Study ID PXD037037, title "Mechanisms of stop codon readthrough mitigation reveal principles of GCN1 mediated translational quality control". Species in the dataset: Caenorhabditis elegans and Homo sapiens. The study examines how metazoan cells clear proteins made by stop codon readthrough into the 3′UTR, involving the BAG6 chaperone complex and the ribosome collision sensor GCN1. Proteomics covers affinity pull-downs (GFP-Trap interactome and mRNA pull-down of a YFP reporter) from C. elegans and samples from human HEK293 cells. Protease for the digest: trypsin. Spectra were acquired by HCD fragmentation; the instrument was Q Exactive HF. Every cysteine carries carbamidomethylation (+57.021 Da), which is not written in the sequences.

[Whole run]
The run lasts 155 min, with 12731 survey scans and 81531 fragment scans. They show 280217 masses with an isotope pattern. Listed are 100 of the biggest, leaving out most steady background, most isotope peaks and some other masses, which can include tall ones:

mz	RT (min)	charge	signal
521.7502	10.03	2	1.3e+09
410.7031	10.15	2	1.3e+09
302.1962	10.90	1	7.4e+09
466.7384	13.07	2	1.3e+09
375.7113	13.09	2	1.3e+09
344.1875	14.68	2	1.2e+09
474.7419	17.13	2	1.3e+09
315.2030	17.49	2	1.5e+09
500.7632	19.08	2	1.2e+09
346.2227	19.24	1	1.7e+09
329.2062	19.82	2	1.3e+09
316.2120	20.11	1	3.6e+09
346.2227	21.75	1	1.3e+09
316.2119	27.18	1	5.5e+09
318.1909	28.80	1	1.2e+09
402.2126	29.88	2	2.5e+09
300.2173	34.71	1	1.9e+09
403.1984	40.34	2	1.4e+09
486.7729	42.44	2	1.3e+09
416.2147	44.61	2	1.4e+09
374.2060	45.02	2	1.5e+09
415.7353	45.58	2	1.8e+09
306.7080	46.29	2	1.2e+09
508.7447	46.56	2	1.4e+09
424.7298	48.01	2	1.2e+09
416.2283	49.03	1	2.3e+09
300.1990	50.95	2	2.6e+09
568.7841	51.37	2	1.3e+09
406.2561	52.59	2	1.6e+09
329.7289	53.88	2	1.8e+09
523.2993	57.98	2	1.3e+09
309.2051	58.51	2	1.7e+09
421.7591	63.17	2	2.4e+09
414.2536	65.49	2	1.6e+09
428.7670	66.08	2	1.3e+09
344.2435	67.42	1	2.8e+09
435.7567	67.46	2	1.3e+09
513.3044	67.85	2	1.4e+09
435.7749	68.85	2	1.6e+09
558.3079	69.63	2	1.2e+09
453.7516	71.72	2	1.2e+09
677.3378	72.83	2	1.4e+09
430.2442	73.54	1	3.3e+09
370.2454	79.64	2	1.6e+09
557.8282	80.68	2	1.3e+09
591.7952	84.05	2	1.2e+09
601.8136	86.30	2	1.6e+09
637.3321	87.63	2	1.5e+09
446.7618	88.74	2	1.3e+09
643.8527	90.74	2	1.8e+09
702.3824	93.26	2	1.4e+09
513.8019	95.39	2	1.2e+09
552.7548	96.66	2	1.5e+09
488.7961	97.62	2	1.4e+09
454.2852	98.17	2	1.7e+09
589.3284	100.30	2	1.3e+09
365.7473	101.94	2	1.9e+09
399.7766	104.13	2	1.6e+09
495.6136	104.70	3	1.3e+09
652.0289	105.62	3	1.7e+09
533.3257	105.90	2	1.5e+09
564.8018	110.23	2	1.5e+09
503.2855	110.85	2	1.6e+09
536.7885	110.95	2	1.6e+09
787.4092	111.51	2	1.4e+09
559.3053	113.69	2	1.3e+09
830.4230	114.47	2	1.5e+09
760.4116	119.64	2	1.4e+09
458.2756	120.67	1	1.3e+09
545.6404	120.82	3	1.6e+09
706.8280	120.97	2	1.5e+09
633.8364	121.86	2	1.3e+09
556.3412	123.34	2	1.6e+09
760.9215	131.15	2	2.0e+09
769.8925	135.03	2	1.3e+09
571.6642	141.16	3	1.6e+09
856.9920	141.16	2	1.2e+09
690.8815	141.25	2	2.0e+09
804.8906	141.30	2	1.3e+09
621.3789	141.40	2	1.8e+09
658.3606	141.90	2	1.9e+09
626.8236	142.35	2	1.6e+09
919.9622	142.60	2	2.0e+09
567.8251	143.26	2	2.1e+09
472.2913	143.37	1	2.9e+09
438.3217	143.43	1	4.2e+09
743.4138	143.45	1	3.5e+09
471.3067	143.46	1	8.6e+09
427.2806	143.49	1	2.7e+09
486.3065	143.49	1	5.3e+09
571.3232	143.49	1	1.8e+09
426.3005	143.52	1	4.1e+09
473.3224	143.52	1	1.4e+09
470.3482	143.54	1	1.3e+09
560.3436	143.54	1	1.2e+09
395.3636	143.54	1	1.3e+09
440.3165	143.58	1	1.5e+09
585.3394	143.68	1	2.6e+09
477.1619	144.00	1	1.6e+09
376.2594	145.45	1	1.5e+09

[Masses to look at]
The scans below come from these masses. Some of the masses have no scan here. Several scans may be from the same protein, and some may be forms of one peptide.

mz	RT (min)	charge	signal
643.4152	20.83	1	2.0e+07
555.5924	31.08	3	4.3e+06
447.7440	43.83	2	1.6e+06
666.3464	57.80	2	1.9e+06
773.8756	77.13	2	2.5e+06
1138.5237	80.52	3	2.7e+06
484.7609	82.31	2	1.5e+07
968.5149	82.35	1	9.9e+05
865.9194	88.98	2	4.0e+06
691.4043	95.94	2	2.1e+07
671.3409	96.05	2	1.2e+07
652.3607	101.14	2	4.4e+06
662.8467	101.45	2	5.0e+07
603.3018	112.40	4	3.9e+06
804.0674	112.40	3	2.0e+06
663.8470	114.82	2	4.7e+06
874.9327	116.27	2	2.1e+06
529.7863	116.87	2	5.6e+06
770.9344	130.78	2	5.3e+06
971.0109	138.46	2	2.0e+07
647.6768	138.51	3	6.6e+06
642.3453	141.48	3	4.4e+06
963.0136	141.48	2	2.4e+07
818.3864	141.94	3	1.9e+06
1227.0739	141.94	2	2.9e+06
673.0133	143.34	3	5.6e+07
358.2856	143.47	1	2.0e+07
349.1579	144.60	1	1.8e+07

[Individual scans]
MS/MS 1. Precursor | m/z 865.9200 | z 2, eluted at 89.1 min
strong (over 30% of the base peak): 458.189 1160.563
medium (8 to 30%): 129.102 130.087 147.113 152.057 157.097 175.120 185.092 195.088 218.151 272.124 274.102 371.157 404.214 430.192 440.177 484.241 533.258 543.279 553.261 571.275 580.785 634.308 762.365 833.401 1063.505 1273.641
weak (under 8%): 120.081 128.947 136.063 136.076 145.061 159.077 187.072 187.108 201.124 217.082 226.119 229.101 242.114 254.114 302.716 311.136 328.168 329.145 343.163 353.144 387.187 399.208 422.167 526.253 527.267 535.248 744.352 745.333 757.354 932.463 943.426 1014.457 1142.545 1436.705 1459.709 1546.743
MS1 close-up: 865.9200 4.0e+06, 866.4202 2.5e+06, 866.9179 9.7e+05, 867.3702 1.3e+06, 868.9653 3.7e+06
Peak identities: 129.102 y_1-H2O, 130.087 y_1-NH3, 145.061 int. SG, 147.113 y_1, 157.097 a_2, 159.077 int. GE-CO, 185.092 b_2, 187.072 int. GE, 201.124 y_2-NH3, 218.151 y_2, 229.101 int. PM, 242.114 int. PSG, 254.114 b_3-H2O, 272.124 b_3, 274.102 int. SGE, 311.136 b_4-H2O, 328.168 int. PMV, 329.145 b_4, 371.157 int. PSGE, 387.187 y_4-NH3, 399.208 int. PMVA, 404.214 y_4, 430.192 a_5, 440.177 b_5-H2O, 458.189 b_5, 484.241 int. PSGEL, 527.267 int. PMVAQ, 533.258 y_5, 543.279 a_6, 553.261 b_6-H2O, 571.275 b_6, 580.785 y_11 2+, 634.308 y_6, 744.352 y_7-H2O, 745.333 y_7-NH3, 762.365 y_7, 833.401 y_8, 932.463 y_9, 1063.505 y_10, 1142.545 y_11-H2O, 1160.563 y_11, 1273.641 y_12, 1459.709 y_14, 1546.743 y_15
Proposed sequence: SPSGELPMVAQTEGEAK [0.99]

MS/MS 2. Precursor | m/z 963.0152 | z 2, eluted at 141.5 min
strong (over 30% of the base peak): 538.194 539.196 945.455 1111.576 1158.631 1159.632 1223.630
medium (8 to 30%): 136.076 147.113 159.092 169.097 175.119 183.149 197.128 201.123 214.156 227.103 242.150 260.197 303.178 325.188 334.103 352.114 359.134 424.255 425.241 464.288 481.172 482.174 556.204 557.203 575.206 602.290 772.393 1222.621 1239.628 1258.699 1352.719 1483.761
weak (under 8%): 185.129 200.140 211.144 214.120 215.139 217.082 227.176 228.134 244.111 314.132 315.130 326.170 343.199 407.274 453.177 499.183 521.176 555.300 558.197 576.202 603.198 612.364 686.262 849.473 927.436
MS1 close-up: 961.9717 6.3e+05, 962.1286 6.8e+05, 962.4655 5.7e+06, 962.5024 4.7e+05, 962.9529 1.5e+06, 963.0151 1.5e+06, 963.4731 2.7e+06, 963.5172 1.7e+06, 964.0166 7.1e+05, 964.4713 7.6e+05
Peak identities: 175.119 y_1, 214.156 a_2, 242.150 b_2, 303.178 y_3, 325.188 b_3-H2O, 326.170 b_3-NH3, 343.199 b_3, 424.255 b_4-H2O, 425.241 b_4-NH3, 555.300 b_5-H2O, 602.290 y_6, 772.393 y_8, 1111.576 y_11, 1239.628 y_12, 1352.719 y_13, 1483.761 y_14
Proposed sequence: QITVMLQPLEGIPSDAGR [0.99]

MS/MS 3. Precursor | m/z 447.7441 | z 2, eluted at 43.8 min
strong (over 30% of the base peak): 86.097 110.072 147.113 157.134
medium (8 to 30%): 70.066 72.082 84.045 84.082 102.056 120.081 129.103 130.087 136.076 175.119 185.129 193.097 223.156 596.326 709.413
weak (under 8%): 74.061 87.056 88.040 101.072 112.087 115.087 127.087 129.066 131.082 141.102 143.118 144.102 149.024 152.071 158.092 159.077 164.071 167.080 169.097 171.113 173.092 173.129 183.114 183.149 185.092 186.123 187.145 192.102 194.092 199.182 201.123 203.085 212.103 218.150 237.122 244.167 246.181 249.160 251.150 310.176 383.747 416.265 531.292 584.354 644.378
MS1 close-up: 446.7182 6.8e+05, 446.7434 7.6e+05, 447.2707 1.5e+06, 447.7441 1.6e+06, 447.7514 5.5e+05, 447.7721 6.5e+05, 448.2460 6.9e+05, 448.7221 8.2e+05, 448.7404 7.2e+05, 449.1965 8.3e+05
Peak identities: -
Proposed sequence: unknown

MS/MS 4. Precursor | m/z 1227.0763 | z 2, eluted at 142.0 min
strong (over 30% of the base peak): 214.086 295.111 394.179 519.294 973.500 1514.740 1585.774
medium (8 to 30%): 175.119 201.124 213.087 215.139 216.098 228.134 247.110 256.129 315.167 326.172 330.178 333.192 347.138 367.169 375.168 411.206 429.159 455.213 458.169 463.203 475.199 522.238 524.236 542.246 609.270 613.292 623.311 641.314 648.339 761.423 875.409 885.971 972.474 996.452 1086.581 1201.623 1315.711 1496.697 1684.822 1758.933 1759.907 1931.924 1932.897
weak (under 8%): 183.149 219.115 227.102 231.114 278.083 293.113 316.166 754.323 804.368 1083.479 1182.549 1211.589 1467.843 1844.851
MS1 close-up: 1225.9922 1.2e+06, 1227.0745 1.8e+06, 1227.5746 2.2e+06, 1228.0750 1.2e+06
Peak identities: 213.087 int. PD, 216.098 int. QS, 219.115 int. M(+15.99)V-CO, 228.134 int. VQ, 231.114 b_2-CH4SO, 247.110 int. M(+15.99)V, 256.129 int. APS, 295.111 b_2, 315.167 int. VQS, 316.166 y_2-NH3, 326.172 int. DLP, 333.192 y_2, 347.138 int. SCV, 375.168 int. M(+15.99)VQ, 394.179 b_3, 429.159 int. PSED, 455.213 int. EDLP, 475.199 int. VQSC, 519.294 y_4, 522.238 b_4, 542.246 int. PSEDL, 609.270 b_5, 641.314 int. PDLESV, 648.339 y_5, 761.423 y_6, 804.368 b_7-CH4SO, 875.409 b_8-CH4SO, 973.500 y_8, 1086.581 y_9, 1201.623 y_10, 1514.740 y_13, 1585.774 y_14, 1931.924 y_17
Proposed sequence: FM(+15.99)VQSCVAPSEDLPDLESVWK [0.99]

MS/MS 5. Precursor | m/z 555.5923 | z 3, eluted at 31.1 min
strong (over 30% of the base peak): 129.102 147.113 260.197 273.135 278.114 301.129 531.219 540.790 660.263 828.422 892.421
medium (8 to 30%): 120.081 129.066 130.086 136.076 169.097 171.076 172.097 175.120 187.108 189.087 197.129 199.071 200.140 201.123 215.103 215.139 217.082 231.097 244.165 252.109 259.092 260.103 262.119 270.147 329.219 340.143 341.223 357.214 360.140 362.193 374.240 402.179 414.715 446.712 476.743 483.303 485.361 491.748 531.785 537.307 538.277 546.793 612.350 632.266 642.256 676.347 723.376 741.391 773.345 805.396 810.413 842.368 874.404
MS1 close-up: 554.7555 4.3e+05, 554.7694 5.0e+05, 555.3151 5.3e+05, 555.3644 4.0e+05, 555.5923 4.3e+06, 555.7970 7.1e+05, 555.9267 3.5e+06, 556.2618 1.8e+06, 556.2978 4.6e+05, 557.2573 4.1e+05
Peak identities: 129.102 y_1-H2O, 130.086 y_1-NH3, 136.076 immonium Y, 147.113 y_1, 244.165 y_2, 273.135 a_2, 301.129 b_2, 360.140 int. TEE, 402.179 b_3, 414.715 y_7-CH4SO 2+, 446.712 y_7 2+, 483.303 y_4-CH4SO, 531.219 b_4, 612.350 y_5-CH4SO, 632.266 a_5, 642.256 b_5-H2O, 660.263 b_5, 676.347 y_5, 741.391 y_6-CH4SO, 773.345 b_6, 805.396 y_6, 828.422 y_7-CH4SO, 842.368 b_7-H2O, 874.404 y_7-H2O, 892.421 y_7
Proposed sequence: HYTEEISEEM(+15.99)RPK [0.99]

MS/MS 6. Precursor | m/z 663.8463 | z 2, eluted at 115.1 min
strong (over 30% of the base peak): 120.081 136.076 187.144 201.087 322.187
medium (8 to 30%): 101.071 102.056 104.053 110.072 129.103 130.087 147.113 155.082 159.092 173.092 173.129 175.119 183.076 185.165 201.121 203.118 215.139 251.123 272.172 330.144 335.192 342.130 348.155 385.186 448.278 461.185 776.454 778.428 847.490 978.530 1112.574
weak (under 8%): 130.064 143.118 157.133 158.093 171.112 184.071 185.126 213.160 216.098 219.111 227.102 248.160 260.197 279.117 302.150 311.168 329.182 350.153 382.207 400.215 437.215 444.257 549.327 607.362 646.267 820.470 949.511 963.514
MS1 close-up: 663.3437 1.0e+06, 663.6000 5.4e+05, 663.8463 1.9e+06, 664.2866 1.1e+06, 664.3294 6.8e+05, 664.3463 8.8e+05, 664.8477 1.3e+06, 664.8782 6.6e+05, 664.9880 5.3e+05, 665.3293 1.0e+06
Peak identities: 102.056 a_1, 104.053 immonium M, 120.081 immonium F, 129.103 y_1-H2O, 130.087 y_1-NH3, 147.113 y_1, 173.092 a_2, 183.076 b_2-H2O, 187.144 int. TL-CO, 201.087 b_2, 215.139 int. TL, 216.098 int. NT, 219.111 int. AF, 248.160 y_2, 251.123 int. FM-CO, 279.117 int. FM, 329.182 int. LNT, 330.144 b_3-H2O, 335.192 y_3, 348.155 b_3, 350.153 int. AFM, 448.278 y_4, 461.185 b_4-H2O, 549.327 y_5, 776.454 y_7, 847.490 y_8, 978.530 y_9
Proposed sequence: EAFMALNTLSTK via the M+1 peak [0.99]

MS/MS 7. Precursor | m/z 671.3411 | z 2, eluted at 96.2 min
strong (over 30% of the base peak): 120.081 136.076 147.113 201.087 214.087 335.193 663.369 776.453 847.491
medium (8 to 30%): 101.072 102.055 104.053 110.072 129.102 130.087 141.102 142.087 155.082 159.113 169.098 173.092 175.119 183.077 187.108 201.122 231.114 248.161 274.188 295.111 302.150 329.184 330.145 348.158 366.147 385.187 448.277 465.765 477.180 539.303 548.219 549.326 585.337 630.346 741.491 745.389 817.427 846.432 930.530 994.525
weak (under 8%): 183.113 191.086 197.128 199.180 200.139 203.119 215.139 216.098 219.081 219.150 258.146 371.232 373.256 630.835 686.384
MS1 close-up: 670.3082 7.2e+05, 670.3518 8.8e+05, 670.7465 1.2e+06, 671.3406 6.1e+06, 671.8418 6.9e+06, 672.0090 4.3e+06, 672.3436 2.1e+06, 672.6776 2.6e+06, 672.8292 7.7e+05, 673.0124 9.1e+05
Peak identities: 102.055 a_1, 104.053 immonium M, 120.081 immonium F, 129.102 y_1-H2O, 130.087 y_1-NH3, 147.113 y_1, 173.092 a_2, 183.077 b_2-H2O, 183.113 int. LS-H2O, 191.086 int. M(+15.99)A-CO, 197.128 int. TL-H2O, 201.087 b_2, 201.122 int. LS, 215.139 int. TL, 216.098 int. NT, 219.081 int. M(+15.99)A, 248.161 y_2, 295.111 int. FM(+15.99), 329.184 int. LNT, 330.145 b_3-H2O, 335.193 y_3, 348.158 b_3, 366.147 int. AFM(+15.99), 448.277 y_4, 477.180 b_4-H2O, 548.219 b_5-H2O, 549.326 y_5, 663.369 y_6, 776.453 y_7, 847.491 y_8, 930.530 y_9-CH4SO, 994.525 y_9
Proposed sequence: EAFM(+15.99)ALNTLSTK [0.99]

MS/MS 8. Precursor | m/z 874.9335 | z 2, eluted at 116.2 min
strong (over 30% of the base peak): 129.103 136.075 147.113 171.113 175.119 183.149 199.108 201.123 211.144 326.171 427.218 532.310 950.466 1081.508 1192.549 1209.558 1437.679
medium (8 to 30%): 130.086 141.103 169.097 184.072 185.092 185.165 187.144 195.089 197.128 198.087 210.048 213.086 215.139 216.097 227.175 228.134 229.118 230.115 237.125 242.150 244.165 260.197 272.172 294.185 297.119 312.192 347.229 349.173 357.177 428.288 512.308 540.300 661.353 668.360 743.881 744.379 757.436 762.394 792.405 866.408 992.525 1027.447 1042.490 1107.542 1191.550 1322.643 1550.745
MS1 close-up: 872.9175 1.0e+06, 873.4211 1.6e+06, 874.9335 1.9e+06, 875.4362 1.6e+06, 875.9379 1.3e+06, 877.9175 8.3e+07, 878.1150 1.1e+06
Peak identities: 129.103 y_1-H2O, 130.086 y_1-NH3, 147.113 y_1, 171.113 a_2, 183.149 int. PI-CO, 198.087 int. QS-H2O, 199.108 b_2, 201.123 int. SL, 211.144 int. PI, 216.097 int. QS, 229.118 int. ID, 242.150 int. IQ, 260.197 y_2, 294.185 b_3-H2O, 312.192 b_3, 326.171 int. PID, 347.229 y_3, 357.177 int. DIQ, 427.218 b_4, 512.308 a_5, 532.310 y_5, 540.300 b_5, 661.353 y_6, 668.360 b_6, 744.379 y_7-H2O, 762.394 y_7, 866.408 prec-NH3 2+, 950.466 y_9, 1081.508 y_10, 1191.550 y_11-H2O, 1192.549 y_11-NH3, 1209.558 y_11, 1322.643 y_12, 1437.679 y_13, 1550.745 y_14
Proposed sequence: TPIDIQMGMTEGQSLK [0.99]

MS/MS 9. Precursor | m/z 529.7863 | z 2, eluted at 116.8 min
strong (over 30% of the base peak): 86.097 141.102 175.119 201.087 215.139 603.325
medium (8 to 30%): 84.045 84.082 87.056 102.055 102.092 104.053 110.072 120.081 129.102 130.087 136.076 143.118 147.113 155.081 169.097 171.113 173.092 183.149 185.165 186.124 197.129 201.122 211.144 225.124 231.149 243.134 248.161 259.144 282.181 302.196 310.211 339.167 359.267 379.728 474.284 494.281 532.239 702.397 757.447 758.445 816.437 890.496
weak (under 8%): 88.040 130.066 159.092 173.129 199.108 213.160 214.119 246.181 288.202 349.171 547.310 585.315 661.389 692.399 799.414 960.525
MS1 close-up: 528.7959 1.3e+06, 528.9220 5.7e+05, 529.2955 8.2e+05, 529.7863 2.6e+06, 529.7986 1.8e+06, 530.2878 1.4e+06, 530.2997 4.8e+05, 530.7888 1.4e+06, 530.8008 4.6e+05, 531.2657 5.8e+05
Peak identities: 84.045 immonium E-H2O, 86.097 immonium L/I, 87.056 immonium N, 102.055 a_1, 159.092 immonium W, 175.119 y_1, 215.139 a_2, 225.124 b_2-H2O, 243.134 b_2, 288.202 y_2, 339.167 b_3-H2O, 474.284 y_3, 585.315 y_4-H2O, 603.325 y_4, 702.397 y_5, 799.414 y_6-NH3, 816.437 y_6
Proposed sequence: ELNVEWLR [0.99]

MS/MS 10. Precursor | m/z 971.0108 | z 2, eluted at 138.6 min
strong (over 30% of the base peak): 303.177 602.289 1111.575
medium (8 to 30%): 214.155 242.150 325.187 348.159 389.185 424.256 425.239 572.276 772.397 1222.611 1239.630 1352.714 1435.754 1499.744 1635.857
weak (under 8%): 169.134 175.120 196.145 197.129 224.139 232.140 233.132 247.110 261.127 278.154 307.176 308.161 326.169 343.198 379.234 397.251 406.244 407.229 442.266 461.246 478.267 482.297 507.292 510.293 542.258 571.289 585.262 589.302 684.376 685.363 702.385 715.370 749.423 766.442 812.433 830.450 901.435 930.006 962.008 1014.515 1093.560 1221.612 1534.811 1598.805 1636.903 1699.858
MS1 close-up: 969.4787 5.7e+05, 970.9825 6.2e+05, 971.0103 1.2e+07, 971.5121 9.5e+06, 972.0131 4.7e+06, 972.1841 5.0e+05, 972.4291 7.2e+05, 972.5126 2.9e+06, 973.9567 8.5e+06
Against scan 2, this peptide measures about 15.99 Da heavier. The peaks in common include scan 2's b_3, y_1, y_3, y_6, y_8, y_11, y_12 and y_13. Moved by the same mass: that scan's y_14 to 1499.744.
Peak identities: 175.120 y_1, 214.155 a_2, 224.139 b_2-H2O, 232.140 y_2, 233.132 int. M(+15.99)L-CO, 242.150 b_2, 247.110 int. VM(+15.99), 261.127 int. M(+15.99)L, 303.177 y_3, 325.187 b_3-H2O, 326.169 b_3-NH3, 343.198 b_3, 348.159 int. TVM(+15.99), 389.185 int. M(+15.99)LQ, 424.256 b_4-H2O, 425.239 b_4-NH3, 442.266 b_4, 461.246 int. ITVM(+15.99), 510.293 int. PLEGI, 571.289 b_5-H2O, 572.276 b_5-NH3, 585.262 y_6-NH3, 589.302 b_5, 602.289 y_6, 684.376 b_6-H2O, 685.363 b_6-NH3, 702.385 b_6, 715.370 y_7, 766.442 b_7-CH4SO, 772.397 y_8, 812.433 b_7-H2O, 830.450 b_7, 901.435 y_9, 962.008 prec-H2O 2+, 1014.515 y_10, 1093.560 y_11-H2O, 1111.575 y_11, 1221.612 y_12-H2O, 1222.611 y_12-NH3, 1239.630 y_12, 1352.714 y_13, 1435.754 y_14-CH4SO, 1499.744 y_14, 1534.811 y_15-CH4SO, 1598.805 y_15, 1699.858 y_16
Proposed sequence: QITVM(+15.99)LQPLEGIPSDAGR [0.99]

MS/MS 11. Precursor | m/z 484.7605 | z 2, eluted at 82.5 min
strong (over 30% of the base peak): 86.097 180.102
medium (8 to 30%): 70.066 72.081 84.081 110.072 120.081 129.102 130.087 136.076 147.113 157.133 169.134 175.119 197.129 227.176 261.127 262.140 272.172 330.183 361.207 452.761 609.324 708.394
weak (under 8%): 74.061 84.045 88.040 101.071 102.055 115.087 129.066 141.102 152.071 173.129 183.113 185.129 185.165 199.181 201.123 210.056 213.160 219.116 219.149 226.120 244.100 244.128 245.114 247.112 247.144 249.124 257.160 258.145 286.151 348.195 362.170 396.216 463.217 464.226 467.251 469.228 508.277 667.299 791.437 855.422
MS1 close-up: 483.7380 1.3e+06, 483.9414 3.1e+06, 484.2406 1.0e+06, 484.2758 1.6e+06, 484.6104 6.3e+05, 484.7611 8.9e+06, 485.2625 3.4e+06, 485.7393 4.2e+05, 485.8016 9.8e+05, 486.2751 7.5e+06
Peak identities: 72.081 immonium V, 74.061 immonium T, 84.081 immonium K-NH3, 86.097 immonium L/I, 88.040 immonium D, 120.081 immonium F, 129.102 y_1-H2O, 130.087 y_1-NH3, 147.113 y_1, 173.129 int. VT-CO, 183.113 int. VT-H2O, 197.129 b_2-CH4SO, 201.123 int. VT, 219.116 int. M(+15.99)V-CO, 219.149 int. FV-CO, 244.128 y_2-H2O, 245.114 y_2-NH3, 247.112 int. M(+15.99)V, 247.144 int. FV, 249.124 int. TF, 261.127 b_2, 262.140 y_2, 330.183 int. VTF-H2O, 348.195 int. VTF, 361.207 y_3, 362.170 int. FVD, 452.761 prec-CH4SO 2+, 463.217 int. TFVD, 508.277 y_4, 609.324 y_5, 708.394 y_6, 855.422 y_7
Proposed sequence: LM(+15.99)VTFVDK [0.99]

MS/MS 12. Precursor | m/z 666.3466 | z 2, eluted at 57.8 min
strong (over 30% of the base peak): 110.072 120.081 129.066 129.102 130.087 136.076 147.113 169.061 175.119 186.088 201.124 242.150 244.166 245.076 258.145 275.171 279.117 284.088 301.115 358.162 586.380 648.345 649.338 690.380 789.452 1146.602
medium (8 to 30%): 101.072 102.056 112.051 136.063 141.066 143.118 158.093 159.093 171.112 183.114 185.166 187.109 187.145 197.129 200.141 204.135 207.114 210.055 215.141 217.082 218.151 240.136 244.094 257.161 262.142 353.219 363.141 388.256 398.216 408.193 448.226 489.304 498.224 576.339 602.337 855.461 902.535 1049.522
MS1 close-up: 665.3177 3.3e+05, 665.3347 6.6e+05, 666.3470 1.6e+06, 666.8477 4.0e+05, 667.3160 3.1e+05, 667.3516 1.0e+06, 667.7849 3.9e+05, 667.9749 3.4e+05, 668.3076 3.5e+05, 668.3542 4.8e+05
Peak identities: 101.072 immonium Q, 102.056 immonium E, 129.102 y_1-H2O, 130.087 y_1-NH3, 147.113 y_1, 158.093 a_2, 169.061 b_2-NH3, 186.088 b_2, 257.161 y_2-H2O, 258.145 y_2-NH3, 275.171 y_2, 284.088 b_3-NH3, 301.115 b_3, 358.162 int. DEL, 388.256 y_3, 489.304 y_4, 576.339 y_5, 690.380 y_6, 789.452 y_7, 902.535 y_8, 1146.602 y_10
Proposed sequence: GQDELVNSTIQK [0.99]

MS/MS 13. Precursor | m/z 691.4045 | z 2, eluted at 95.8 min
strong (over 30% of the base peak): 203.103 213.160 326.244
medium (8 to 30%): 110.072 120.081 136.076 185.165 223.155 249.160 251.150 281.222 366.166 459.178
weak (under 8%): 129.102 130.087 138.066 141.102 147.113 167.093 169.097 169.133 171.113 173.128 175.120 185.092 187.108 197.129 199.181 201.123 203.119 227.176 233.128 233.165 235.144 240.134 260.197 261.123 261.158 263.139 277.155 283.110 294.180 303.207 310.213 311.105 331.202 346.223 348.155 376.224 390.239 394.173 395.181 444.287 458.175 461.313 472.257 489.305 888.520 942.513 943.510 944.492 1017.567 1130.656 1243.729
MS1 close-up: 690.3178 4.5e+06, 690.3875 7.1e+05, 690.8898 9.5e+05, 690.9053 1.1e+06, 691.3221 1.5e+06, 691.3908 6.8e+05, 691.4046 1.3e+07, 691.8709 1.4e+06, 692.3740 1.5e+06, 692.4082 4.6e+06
Peak identities: 110.072 immonium H, 120.081 immonium F, 129.102 y_1-H2O, 130.087 y_1-NH3, 147.113 y_1, 223.155 a_2, 251.150 b_2, 277.155 y_2-NH3, 294.180 y_2, 346.223 b_3-H2O, 888.520 y_7, 1017.567 y_8, 1130.656 y_9, 1243.729 y_10
Proposed sequence: HLIELRPVEFK via the M+1 peak [0.80]

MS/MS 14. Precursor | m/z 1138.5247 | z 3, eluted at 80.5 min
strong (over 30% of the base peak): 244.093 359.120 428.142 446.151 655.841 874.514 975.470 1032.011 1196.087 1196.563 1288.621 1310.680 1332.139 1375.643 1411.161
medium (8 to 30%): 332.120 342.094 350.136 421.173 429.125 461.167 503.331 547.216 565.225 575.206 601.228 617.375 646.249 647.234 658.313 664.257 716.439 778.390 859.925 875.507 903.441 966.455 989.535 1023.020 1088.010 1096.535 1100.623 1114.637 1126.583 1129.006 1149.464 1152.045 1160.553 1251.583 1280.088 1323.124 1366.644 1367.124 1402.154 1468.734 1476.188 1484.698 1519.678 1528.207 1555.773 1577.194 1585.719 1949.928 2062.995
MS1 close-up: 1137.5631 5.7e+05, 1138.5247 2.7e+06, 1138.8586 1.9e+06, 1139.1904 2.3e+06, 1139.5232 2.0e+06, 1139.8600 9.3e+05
Peak identities: 244.093 b_2, 342.094 b_3-NH3, 350.136 int. DSF, 359.120 b_3, 421.173 int. DSFA, 428.142 b_4-H2O, 429.125 b_4-NH3, 446.151 b_4, 503.331 y_4, 575.206 b_5-H2O, 617.375 y_5, 646.249 b_6-H2O, 647.234 b_6-NH3, 655.841 y_12 2+, 664.257 b_6, 716.439 y_6, 778.390 y_15 2+, 859.925 y_16 2+, 874.514 y_8, 903.441 y_17 2+, 966.455 y_19-H2O 2+, 975.470 y_19 2+, 989.535 y_9, 1023.020 y_20-H2O 2+, 1032.011 y_20 2+, 1088.010 y_21-NH3 2+, 1096.535 y_21 2+, 1126.583 y_10, 1152.045 y_22-NH3 2+, 1160.553 y_22 2+, 1196.087 y_23 2+, 1251.583 y_24-NH3 2+, 1280.088 y_25-NH3 2+, 1288.621 y_25 2+, 1310.680 y_12, 1323.124 y_26-H2O 2+, 1332.139 y_26 2+, 1366.644 y_27-H2O 2+, 1367.124 y_27-NH3 2+, 1375.643 y_27 2+, 1402.154 y_28-H2O 2+, 1411.161 y_28 2+, 1468.734 y_14, 1476.188 y_29-NH3 2+, 1484.698 y_29 2+, 1519.678 y_30-NH3 2+, 1528.207 y_30 2+, 1555.773 y_15, 1577.194 y_31-NH3 2+, 1585.719 y_31 2+, 1949.928 y_19, 2062.995 y_20
Proposed sequence: NEDSFASSGQAQELGSSYSGTPSHDGTVNSLRK [0.99]

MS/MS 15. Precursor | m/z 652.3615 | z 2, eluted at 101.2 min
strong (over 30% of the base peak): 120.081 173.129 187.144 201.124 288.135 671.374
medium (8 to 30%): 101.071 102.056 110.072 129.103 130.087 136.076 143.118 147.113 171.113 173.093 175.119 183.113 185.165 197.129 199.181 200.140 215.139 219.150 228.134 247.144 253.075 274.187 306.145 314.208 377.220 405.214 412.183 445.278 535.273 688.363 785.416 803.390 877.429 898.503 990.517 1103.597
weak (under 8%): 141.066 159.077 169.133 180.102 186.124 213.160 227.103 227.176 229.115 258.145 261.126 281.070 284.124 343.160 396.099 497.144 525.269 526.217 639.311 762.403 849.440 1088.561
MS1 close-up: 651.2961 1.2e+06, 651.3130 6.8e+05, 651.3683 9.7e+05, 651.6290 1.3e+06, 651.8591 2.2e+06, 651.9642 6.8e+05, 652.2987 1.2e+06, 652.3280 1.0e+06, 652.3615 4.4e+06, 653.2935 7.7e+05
Peak identities: 102.056 immonium E, 129.103 y_1-H2O, 130.087 y_1-NH3, 147.113 y_1, 173.129 a_2, 183.113 b_2-H2O, 201.124 b_2, 314.208 b_3, 343.160 int. LDN, 535.273 y_5, 762.403 y_7, 877.429 y_8, 990.517 y_9, 1103.597 y_10
Proposed sequence: TVLLDNISEATK [0.99]

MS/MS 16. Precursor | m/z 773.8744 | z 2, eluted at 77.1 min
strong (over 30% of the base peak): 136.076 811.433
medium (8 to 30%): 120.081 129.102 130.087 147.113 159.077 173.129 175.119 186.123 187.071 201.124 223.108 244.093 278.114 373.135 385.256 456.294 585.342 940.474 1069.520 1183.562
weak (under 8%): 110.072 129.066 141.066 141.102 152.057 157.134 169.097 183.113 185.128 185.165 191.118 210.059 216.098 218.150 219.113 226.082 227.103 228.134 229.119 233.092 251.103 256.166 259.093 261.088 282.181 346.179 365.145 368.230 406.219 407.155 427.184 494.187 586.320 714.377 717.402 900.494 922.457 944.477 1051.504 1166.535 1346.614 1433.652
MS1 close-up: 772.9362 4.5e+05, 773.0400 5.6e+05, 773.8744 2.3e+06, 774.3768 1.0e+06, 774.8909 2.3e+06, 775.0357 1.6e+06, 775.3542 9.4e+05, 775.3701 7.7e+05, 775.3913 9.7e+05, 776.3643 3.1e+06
Peak identities: 136.076 immonium Y, 141.102 int. AP-CO, 169.097 int. AP, 173.129 a_2, 175.119 y_1, 183.113 b_2-H2O, 201.124 b_2, 216.098 int. NE-CO, 223.108 int. SY-CO, 226.082 int. NE-H2O, 227.103 int. EP, 233.092 int. SY-H2O, 244.093 int. NE, 251.103 int. SY, 259.093 int. EE, 278.114 int. YN, 282.181 int. APL, 346.179 b_3-H2O, 365.145 int. SYN, 368.230 y_3-NH3, 373.135 int. NEE, 385.256 y_3, 406.219 y_7 2+, 407.155 int. YNE, 427.184 int. PEEA, 456.294 y_4, 494.187 int. SYNE, 585.342 y_5, 714.377 y_6, 811.433 y_7, 922.457 y_8-H2O, 940.474 y_8, 1051.504 y_9-H2O, 1069.520 y_9, 1166.535 y_10-NH3, 1183.562 y_10, 1346.614 y_11, 1433.652 y_12
Proposed sequence: ISYNEEPEEAPLR [0.99]

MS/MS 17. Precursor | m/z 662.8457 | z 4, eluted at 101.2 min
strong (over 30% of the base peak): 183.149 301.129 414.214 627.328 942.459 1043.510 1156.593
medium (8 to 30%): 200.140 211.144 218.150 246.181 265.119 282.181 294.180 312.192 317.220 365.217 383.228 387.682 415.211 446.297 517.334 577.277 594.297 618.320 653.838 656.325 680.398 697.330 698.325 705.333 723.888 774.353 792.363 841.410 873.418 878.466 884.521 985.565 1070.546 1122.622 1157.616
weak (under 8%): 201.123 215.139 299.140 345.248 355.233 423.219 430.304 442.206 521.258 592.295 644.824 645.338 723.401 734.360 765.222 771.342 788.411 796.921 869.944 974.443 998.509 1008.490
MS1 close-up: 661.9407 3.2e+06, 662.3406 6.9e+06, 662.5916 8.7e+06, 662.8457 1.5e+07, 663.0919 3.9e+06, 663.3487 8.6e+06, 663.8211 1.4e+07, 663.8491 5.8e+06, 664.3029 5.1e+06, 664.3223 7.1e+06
Peak identities: 215.139 y_4-NH3 2+, 246.181 y_2, 301.129 b_2, 345.248 y_3, 387.682 b_6-H2O 2+, 414.214 b_3, 446.297 y_4, 577.277 b_4, 705.333 b_5, 723.401 y_13-H2O 2+, 723.888 y_13-NH3 2+, 734.360 b_18 3+, 774.353 b_6-H2O, 788.411 y_14-NH3 2+, 792.363 b_6, 796.921 y_14 2+, 869.944 y_15-NH3 2+, 873.418 b_7-H2O, 884.521 y_8, 985.565 y_9, 1122.622 y_10
Proposed sequence: YHLYQSVYEQNVHTPNNITVVK via the M+2 peak [0.90]

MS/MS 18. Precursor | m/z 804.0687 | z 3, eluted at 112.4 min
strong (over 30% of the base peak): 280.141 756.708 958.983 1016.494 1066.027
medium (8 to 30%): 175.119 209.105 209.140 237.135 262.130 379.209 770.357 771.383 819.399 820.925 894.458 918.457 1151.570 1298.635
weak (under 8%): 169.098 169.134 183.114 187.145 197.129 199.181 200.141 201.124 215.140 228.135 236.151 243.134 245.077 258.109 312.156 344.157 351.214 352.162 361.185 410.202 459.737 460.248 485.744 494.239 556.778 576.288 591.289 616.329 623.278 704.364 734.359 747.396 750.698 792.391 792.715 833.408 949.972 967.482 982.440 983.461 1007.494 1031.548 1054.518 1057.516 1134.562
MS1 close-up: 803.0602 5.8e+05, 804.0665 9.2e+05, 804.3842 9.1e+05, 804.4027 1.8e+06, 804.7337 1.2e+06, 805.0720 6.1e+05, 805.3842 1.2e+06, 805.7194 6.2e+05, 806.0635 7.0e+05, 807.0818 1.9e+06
Peak identities: 175.119 y_1, 183.114 int. TV-H2O, 201.124 int. TV, 209.105 int. AH, 209.140 int. HV-CO, 237.135 int. HV, 245.077 int. DE, 262.130 b_3-H2O, 280.141 b_3, 344.157 y_3-NH3, 351.214 a_4, 352.162 int. HVD, 361.185 y_3, 379.209 b_4, 460.248 y_4, 494.239 b_5, 556.778 b_10 2+, 576.288 y_11 2+, 623.278 b_6, 747.396 y_7, 756.708 y_20 3+, 771.383 y_14 2+, 820.925 y_15 2+, 894.458 y_16 2+, 949.972 y_17-H2O 2+, 958.983 y_17 2+, 967.482 y_9, 1007.494 y_18-H2O 2+, 1016.494 y_18 2+, 1054.518 y_10, 1057.516 y_19-NH3 2+, 1066.027 y_19 2+, 1134.562 y_20 2+, 1151.570 y_11, 1298.635 y_12
Proposed sequence: AAHVDEFVSRFPSGYSTVVGER [0.99]

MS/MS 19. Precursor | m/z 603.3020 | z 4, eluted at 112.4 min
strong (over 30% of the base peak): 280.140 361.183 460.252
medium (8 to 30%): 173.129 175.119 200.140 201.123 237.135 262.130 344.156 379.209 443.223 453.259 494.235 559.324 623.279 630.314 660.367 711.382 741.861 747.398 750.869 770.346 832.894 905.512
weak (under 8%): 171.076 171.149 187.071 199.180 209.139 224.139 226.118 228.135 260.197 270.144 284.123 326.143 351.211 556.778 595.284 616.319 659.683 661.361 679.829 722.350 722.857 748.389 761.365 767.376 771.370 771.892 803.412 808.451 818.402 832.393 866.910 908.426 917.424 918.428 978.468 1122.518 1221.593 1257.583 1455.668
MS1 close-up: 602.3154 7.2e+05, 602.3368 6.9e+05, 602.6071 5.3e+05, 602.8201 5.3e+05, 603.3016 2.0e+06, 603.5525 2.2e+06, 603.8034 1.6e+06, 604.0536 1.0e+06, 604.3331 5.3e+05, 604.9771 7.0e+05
The same neutral mass as scan 18, at another charge and at about the same time. Shared peaks include that scan's b_4, b_5, b_6, b_10 2+, y_1, y_3, y_4 and y_7.
Peak identities: 173.129 int. TV-CO, 175.119 y_1, 187.071 int. GE, 201.123 int. TV, 209.139 int. HV-CO, 237.135 int. HV, 262.130 b_3-H2O, 280.140 b_3, 344.156 y_3-NH3, 361.183 y_3, 379.209 b_4, 443.223 y_4-NH3, 460.252 y_4, 494.235 b_5, 556.778 b_10 2+, 559.324 y_5, 595.284 a_6, 623.279 b_6, 630.314 b_11 2+, 660.367 y_6, 722.350 b_13 2+, 722.857 b_13 2+ isotope, 741.861 b_14-H2O 2+, 747.398 y_7, 750.869 b_14 2+, 770.346 b_7, 832.393 b_15 2+, 832.894 b_15 2+ isotope, 866.910 b_16-H2O 2+, 917.424 b_17-H2O 2+
Proposed sequence: AAHVDEFVSRFPSGYSTVVGER [0.99]

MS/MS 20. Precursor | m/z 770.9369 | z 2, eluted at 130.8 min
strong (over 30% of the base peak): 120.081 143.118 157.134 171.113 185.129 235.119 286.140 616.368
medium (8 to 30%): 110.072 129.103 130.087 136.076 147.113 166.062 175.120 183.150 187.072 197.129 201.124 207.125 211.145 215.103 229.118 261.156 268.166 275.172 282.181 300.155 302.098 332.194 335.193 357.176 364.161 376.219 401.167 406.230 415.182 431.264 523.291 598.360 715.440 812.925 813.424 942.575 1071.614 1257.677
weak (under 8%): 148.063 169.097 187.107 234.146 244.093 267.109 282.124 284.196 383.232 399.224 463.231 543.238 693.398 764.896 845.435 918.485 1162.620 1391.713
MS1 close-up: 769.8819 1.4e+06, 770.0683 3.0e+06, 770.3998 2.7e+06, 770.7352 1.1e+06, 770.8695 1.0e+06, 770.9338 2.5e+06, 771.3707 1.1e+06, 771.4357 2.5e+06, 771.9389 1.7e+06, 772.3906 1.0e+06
Peak identities: 129.103 y_1-H2O, 130.087 y_1-NH3, 147.113 y_1, 157.134 a_2, 185.129 b_2, 234.146 y_2, 282.181 int. PLA, 284.196 b_3, 286.140 int. AVD, 335.193 y_3, 357.176 int. ENL, 383.232 int. PLAT, 399.224 b_4, 406.230 y_4, 415.182 int. VDAE, 598.360 y_6-H2O, 616.368 y_6, 715.440 y_7, 1071.614 y_10, 1257.677 y_12
Proposed sequence: IAVDAENLVPLATSK [0.99]

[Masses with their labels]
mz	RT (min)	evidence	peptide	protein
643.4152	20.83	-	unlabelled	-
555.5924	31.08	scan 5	HYTEEISEEM(+15.99)RPK	mrpl-30
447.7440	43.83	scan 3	unlabelled	-
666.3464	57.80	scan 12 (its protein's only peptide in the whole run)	GQDELVNSTIQK	dhs-14 (rests on one peptide)
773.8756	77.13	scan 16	ISYNEEPEEAPLR	pnn-1
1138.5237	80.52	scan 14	NEDSFASSGQAQELGSSYSGTPSHDGTVNSLRK	vpr-1
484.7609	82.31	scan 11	LM(+15.99)VTFVDK	vpr-1
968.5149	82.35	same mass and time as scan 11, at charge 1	LM(+15.99)VTFVDK	vpr-1
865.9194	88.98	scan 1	SPSGELPMVAQTEGEAK	mtx-1
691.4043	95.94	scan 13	HLIELRPVEFK via the M+1 peak (uncertain)	mrpl-30, if the peptide is right
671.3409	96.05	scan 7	EAFM(+15.99)ALNTLSTK	mtx-1
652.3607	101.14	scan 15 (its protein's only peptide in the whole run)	TVLLDNISEATK	C34E10.10 (rests on one peptide)
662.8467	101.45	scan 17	YHLYQSVYEQNVHTPNNITVVK via the M+2 peak	mrpl-30
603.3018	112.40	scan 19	AAHVDEFVSRFPSGYSTVVGER	haf-6
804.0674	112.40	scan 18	AAHVDEFVSRFPSGYSTVVGER	haf-6
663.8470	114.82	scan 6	EAFMALNTLSTK via the M+1 peak	mtx-1
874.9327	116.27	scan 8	TPIDIQMGMTEGQSLK	sucg-1
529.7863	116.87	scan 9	ELNVEWLR	haf-6
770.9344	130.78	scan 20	IAVDAENLVPLATSK	C06E1.9
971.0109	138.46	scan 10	QITVM(+15.99)LQPLEGIPSDAGR	vpr-1
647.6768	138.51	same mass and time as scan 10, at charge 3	QITVM(+15.99)LQPLEGIPSDAGR	vpr-1
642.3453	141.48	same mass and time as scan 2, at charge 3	QITVMLQPLEGIPSDAGR	vpr-1
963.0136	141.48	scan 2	QITVMLQPLEGIPSDAGR	vpr-1
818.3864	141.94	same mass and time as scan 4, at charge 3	FM(+15.99)VQSCVAPSEDLPDLESVWK	vpr-1
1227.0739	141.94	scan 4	FM(+15.99)VQSCVAPSEDLPDLESVWK	vpr-1
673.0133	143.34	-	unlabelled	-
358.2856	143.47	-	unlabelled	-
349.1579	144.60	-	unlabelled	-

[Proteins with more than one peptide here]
- Scans 1, 6 and 7: 2 peptides of Metaxin-1 homolog (mtx-1, O45503). These scans cover residues 44-60 and 162-173 of its 312 residues.
- Scans 2, 4, 10, 11 and 14: 4 peptides of Major sperm protein (vpr-1, O44782). These scans cover residues 68-85, 88-108, 120-127 and 143-175 of its 245 residues.
- Scans 5 and 17: 2 peptides of 39S ribosomal protein L30, mitochondrial (mrpl-30, Q9UA63). These scans cover residues 42-54 and 176-197 of its 197 residues. Scan 13 may belong here too.
- Scans 9, 18 and 19: 2 peptides of Mitochondrial potassium channel ATP-binding subunit (haf-6, Q9BL17). These scans cover residues 493-500 and 540-561 of its 668 residues.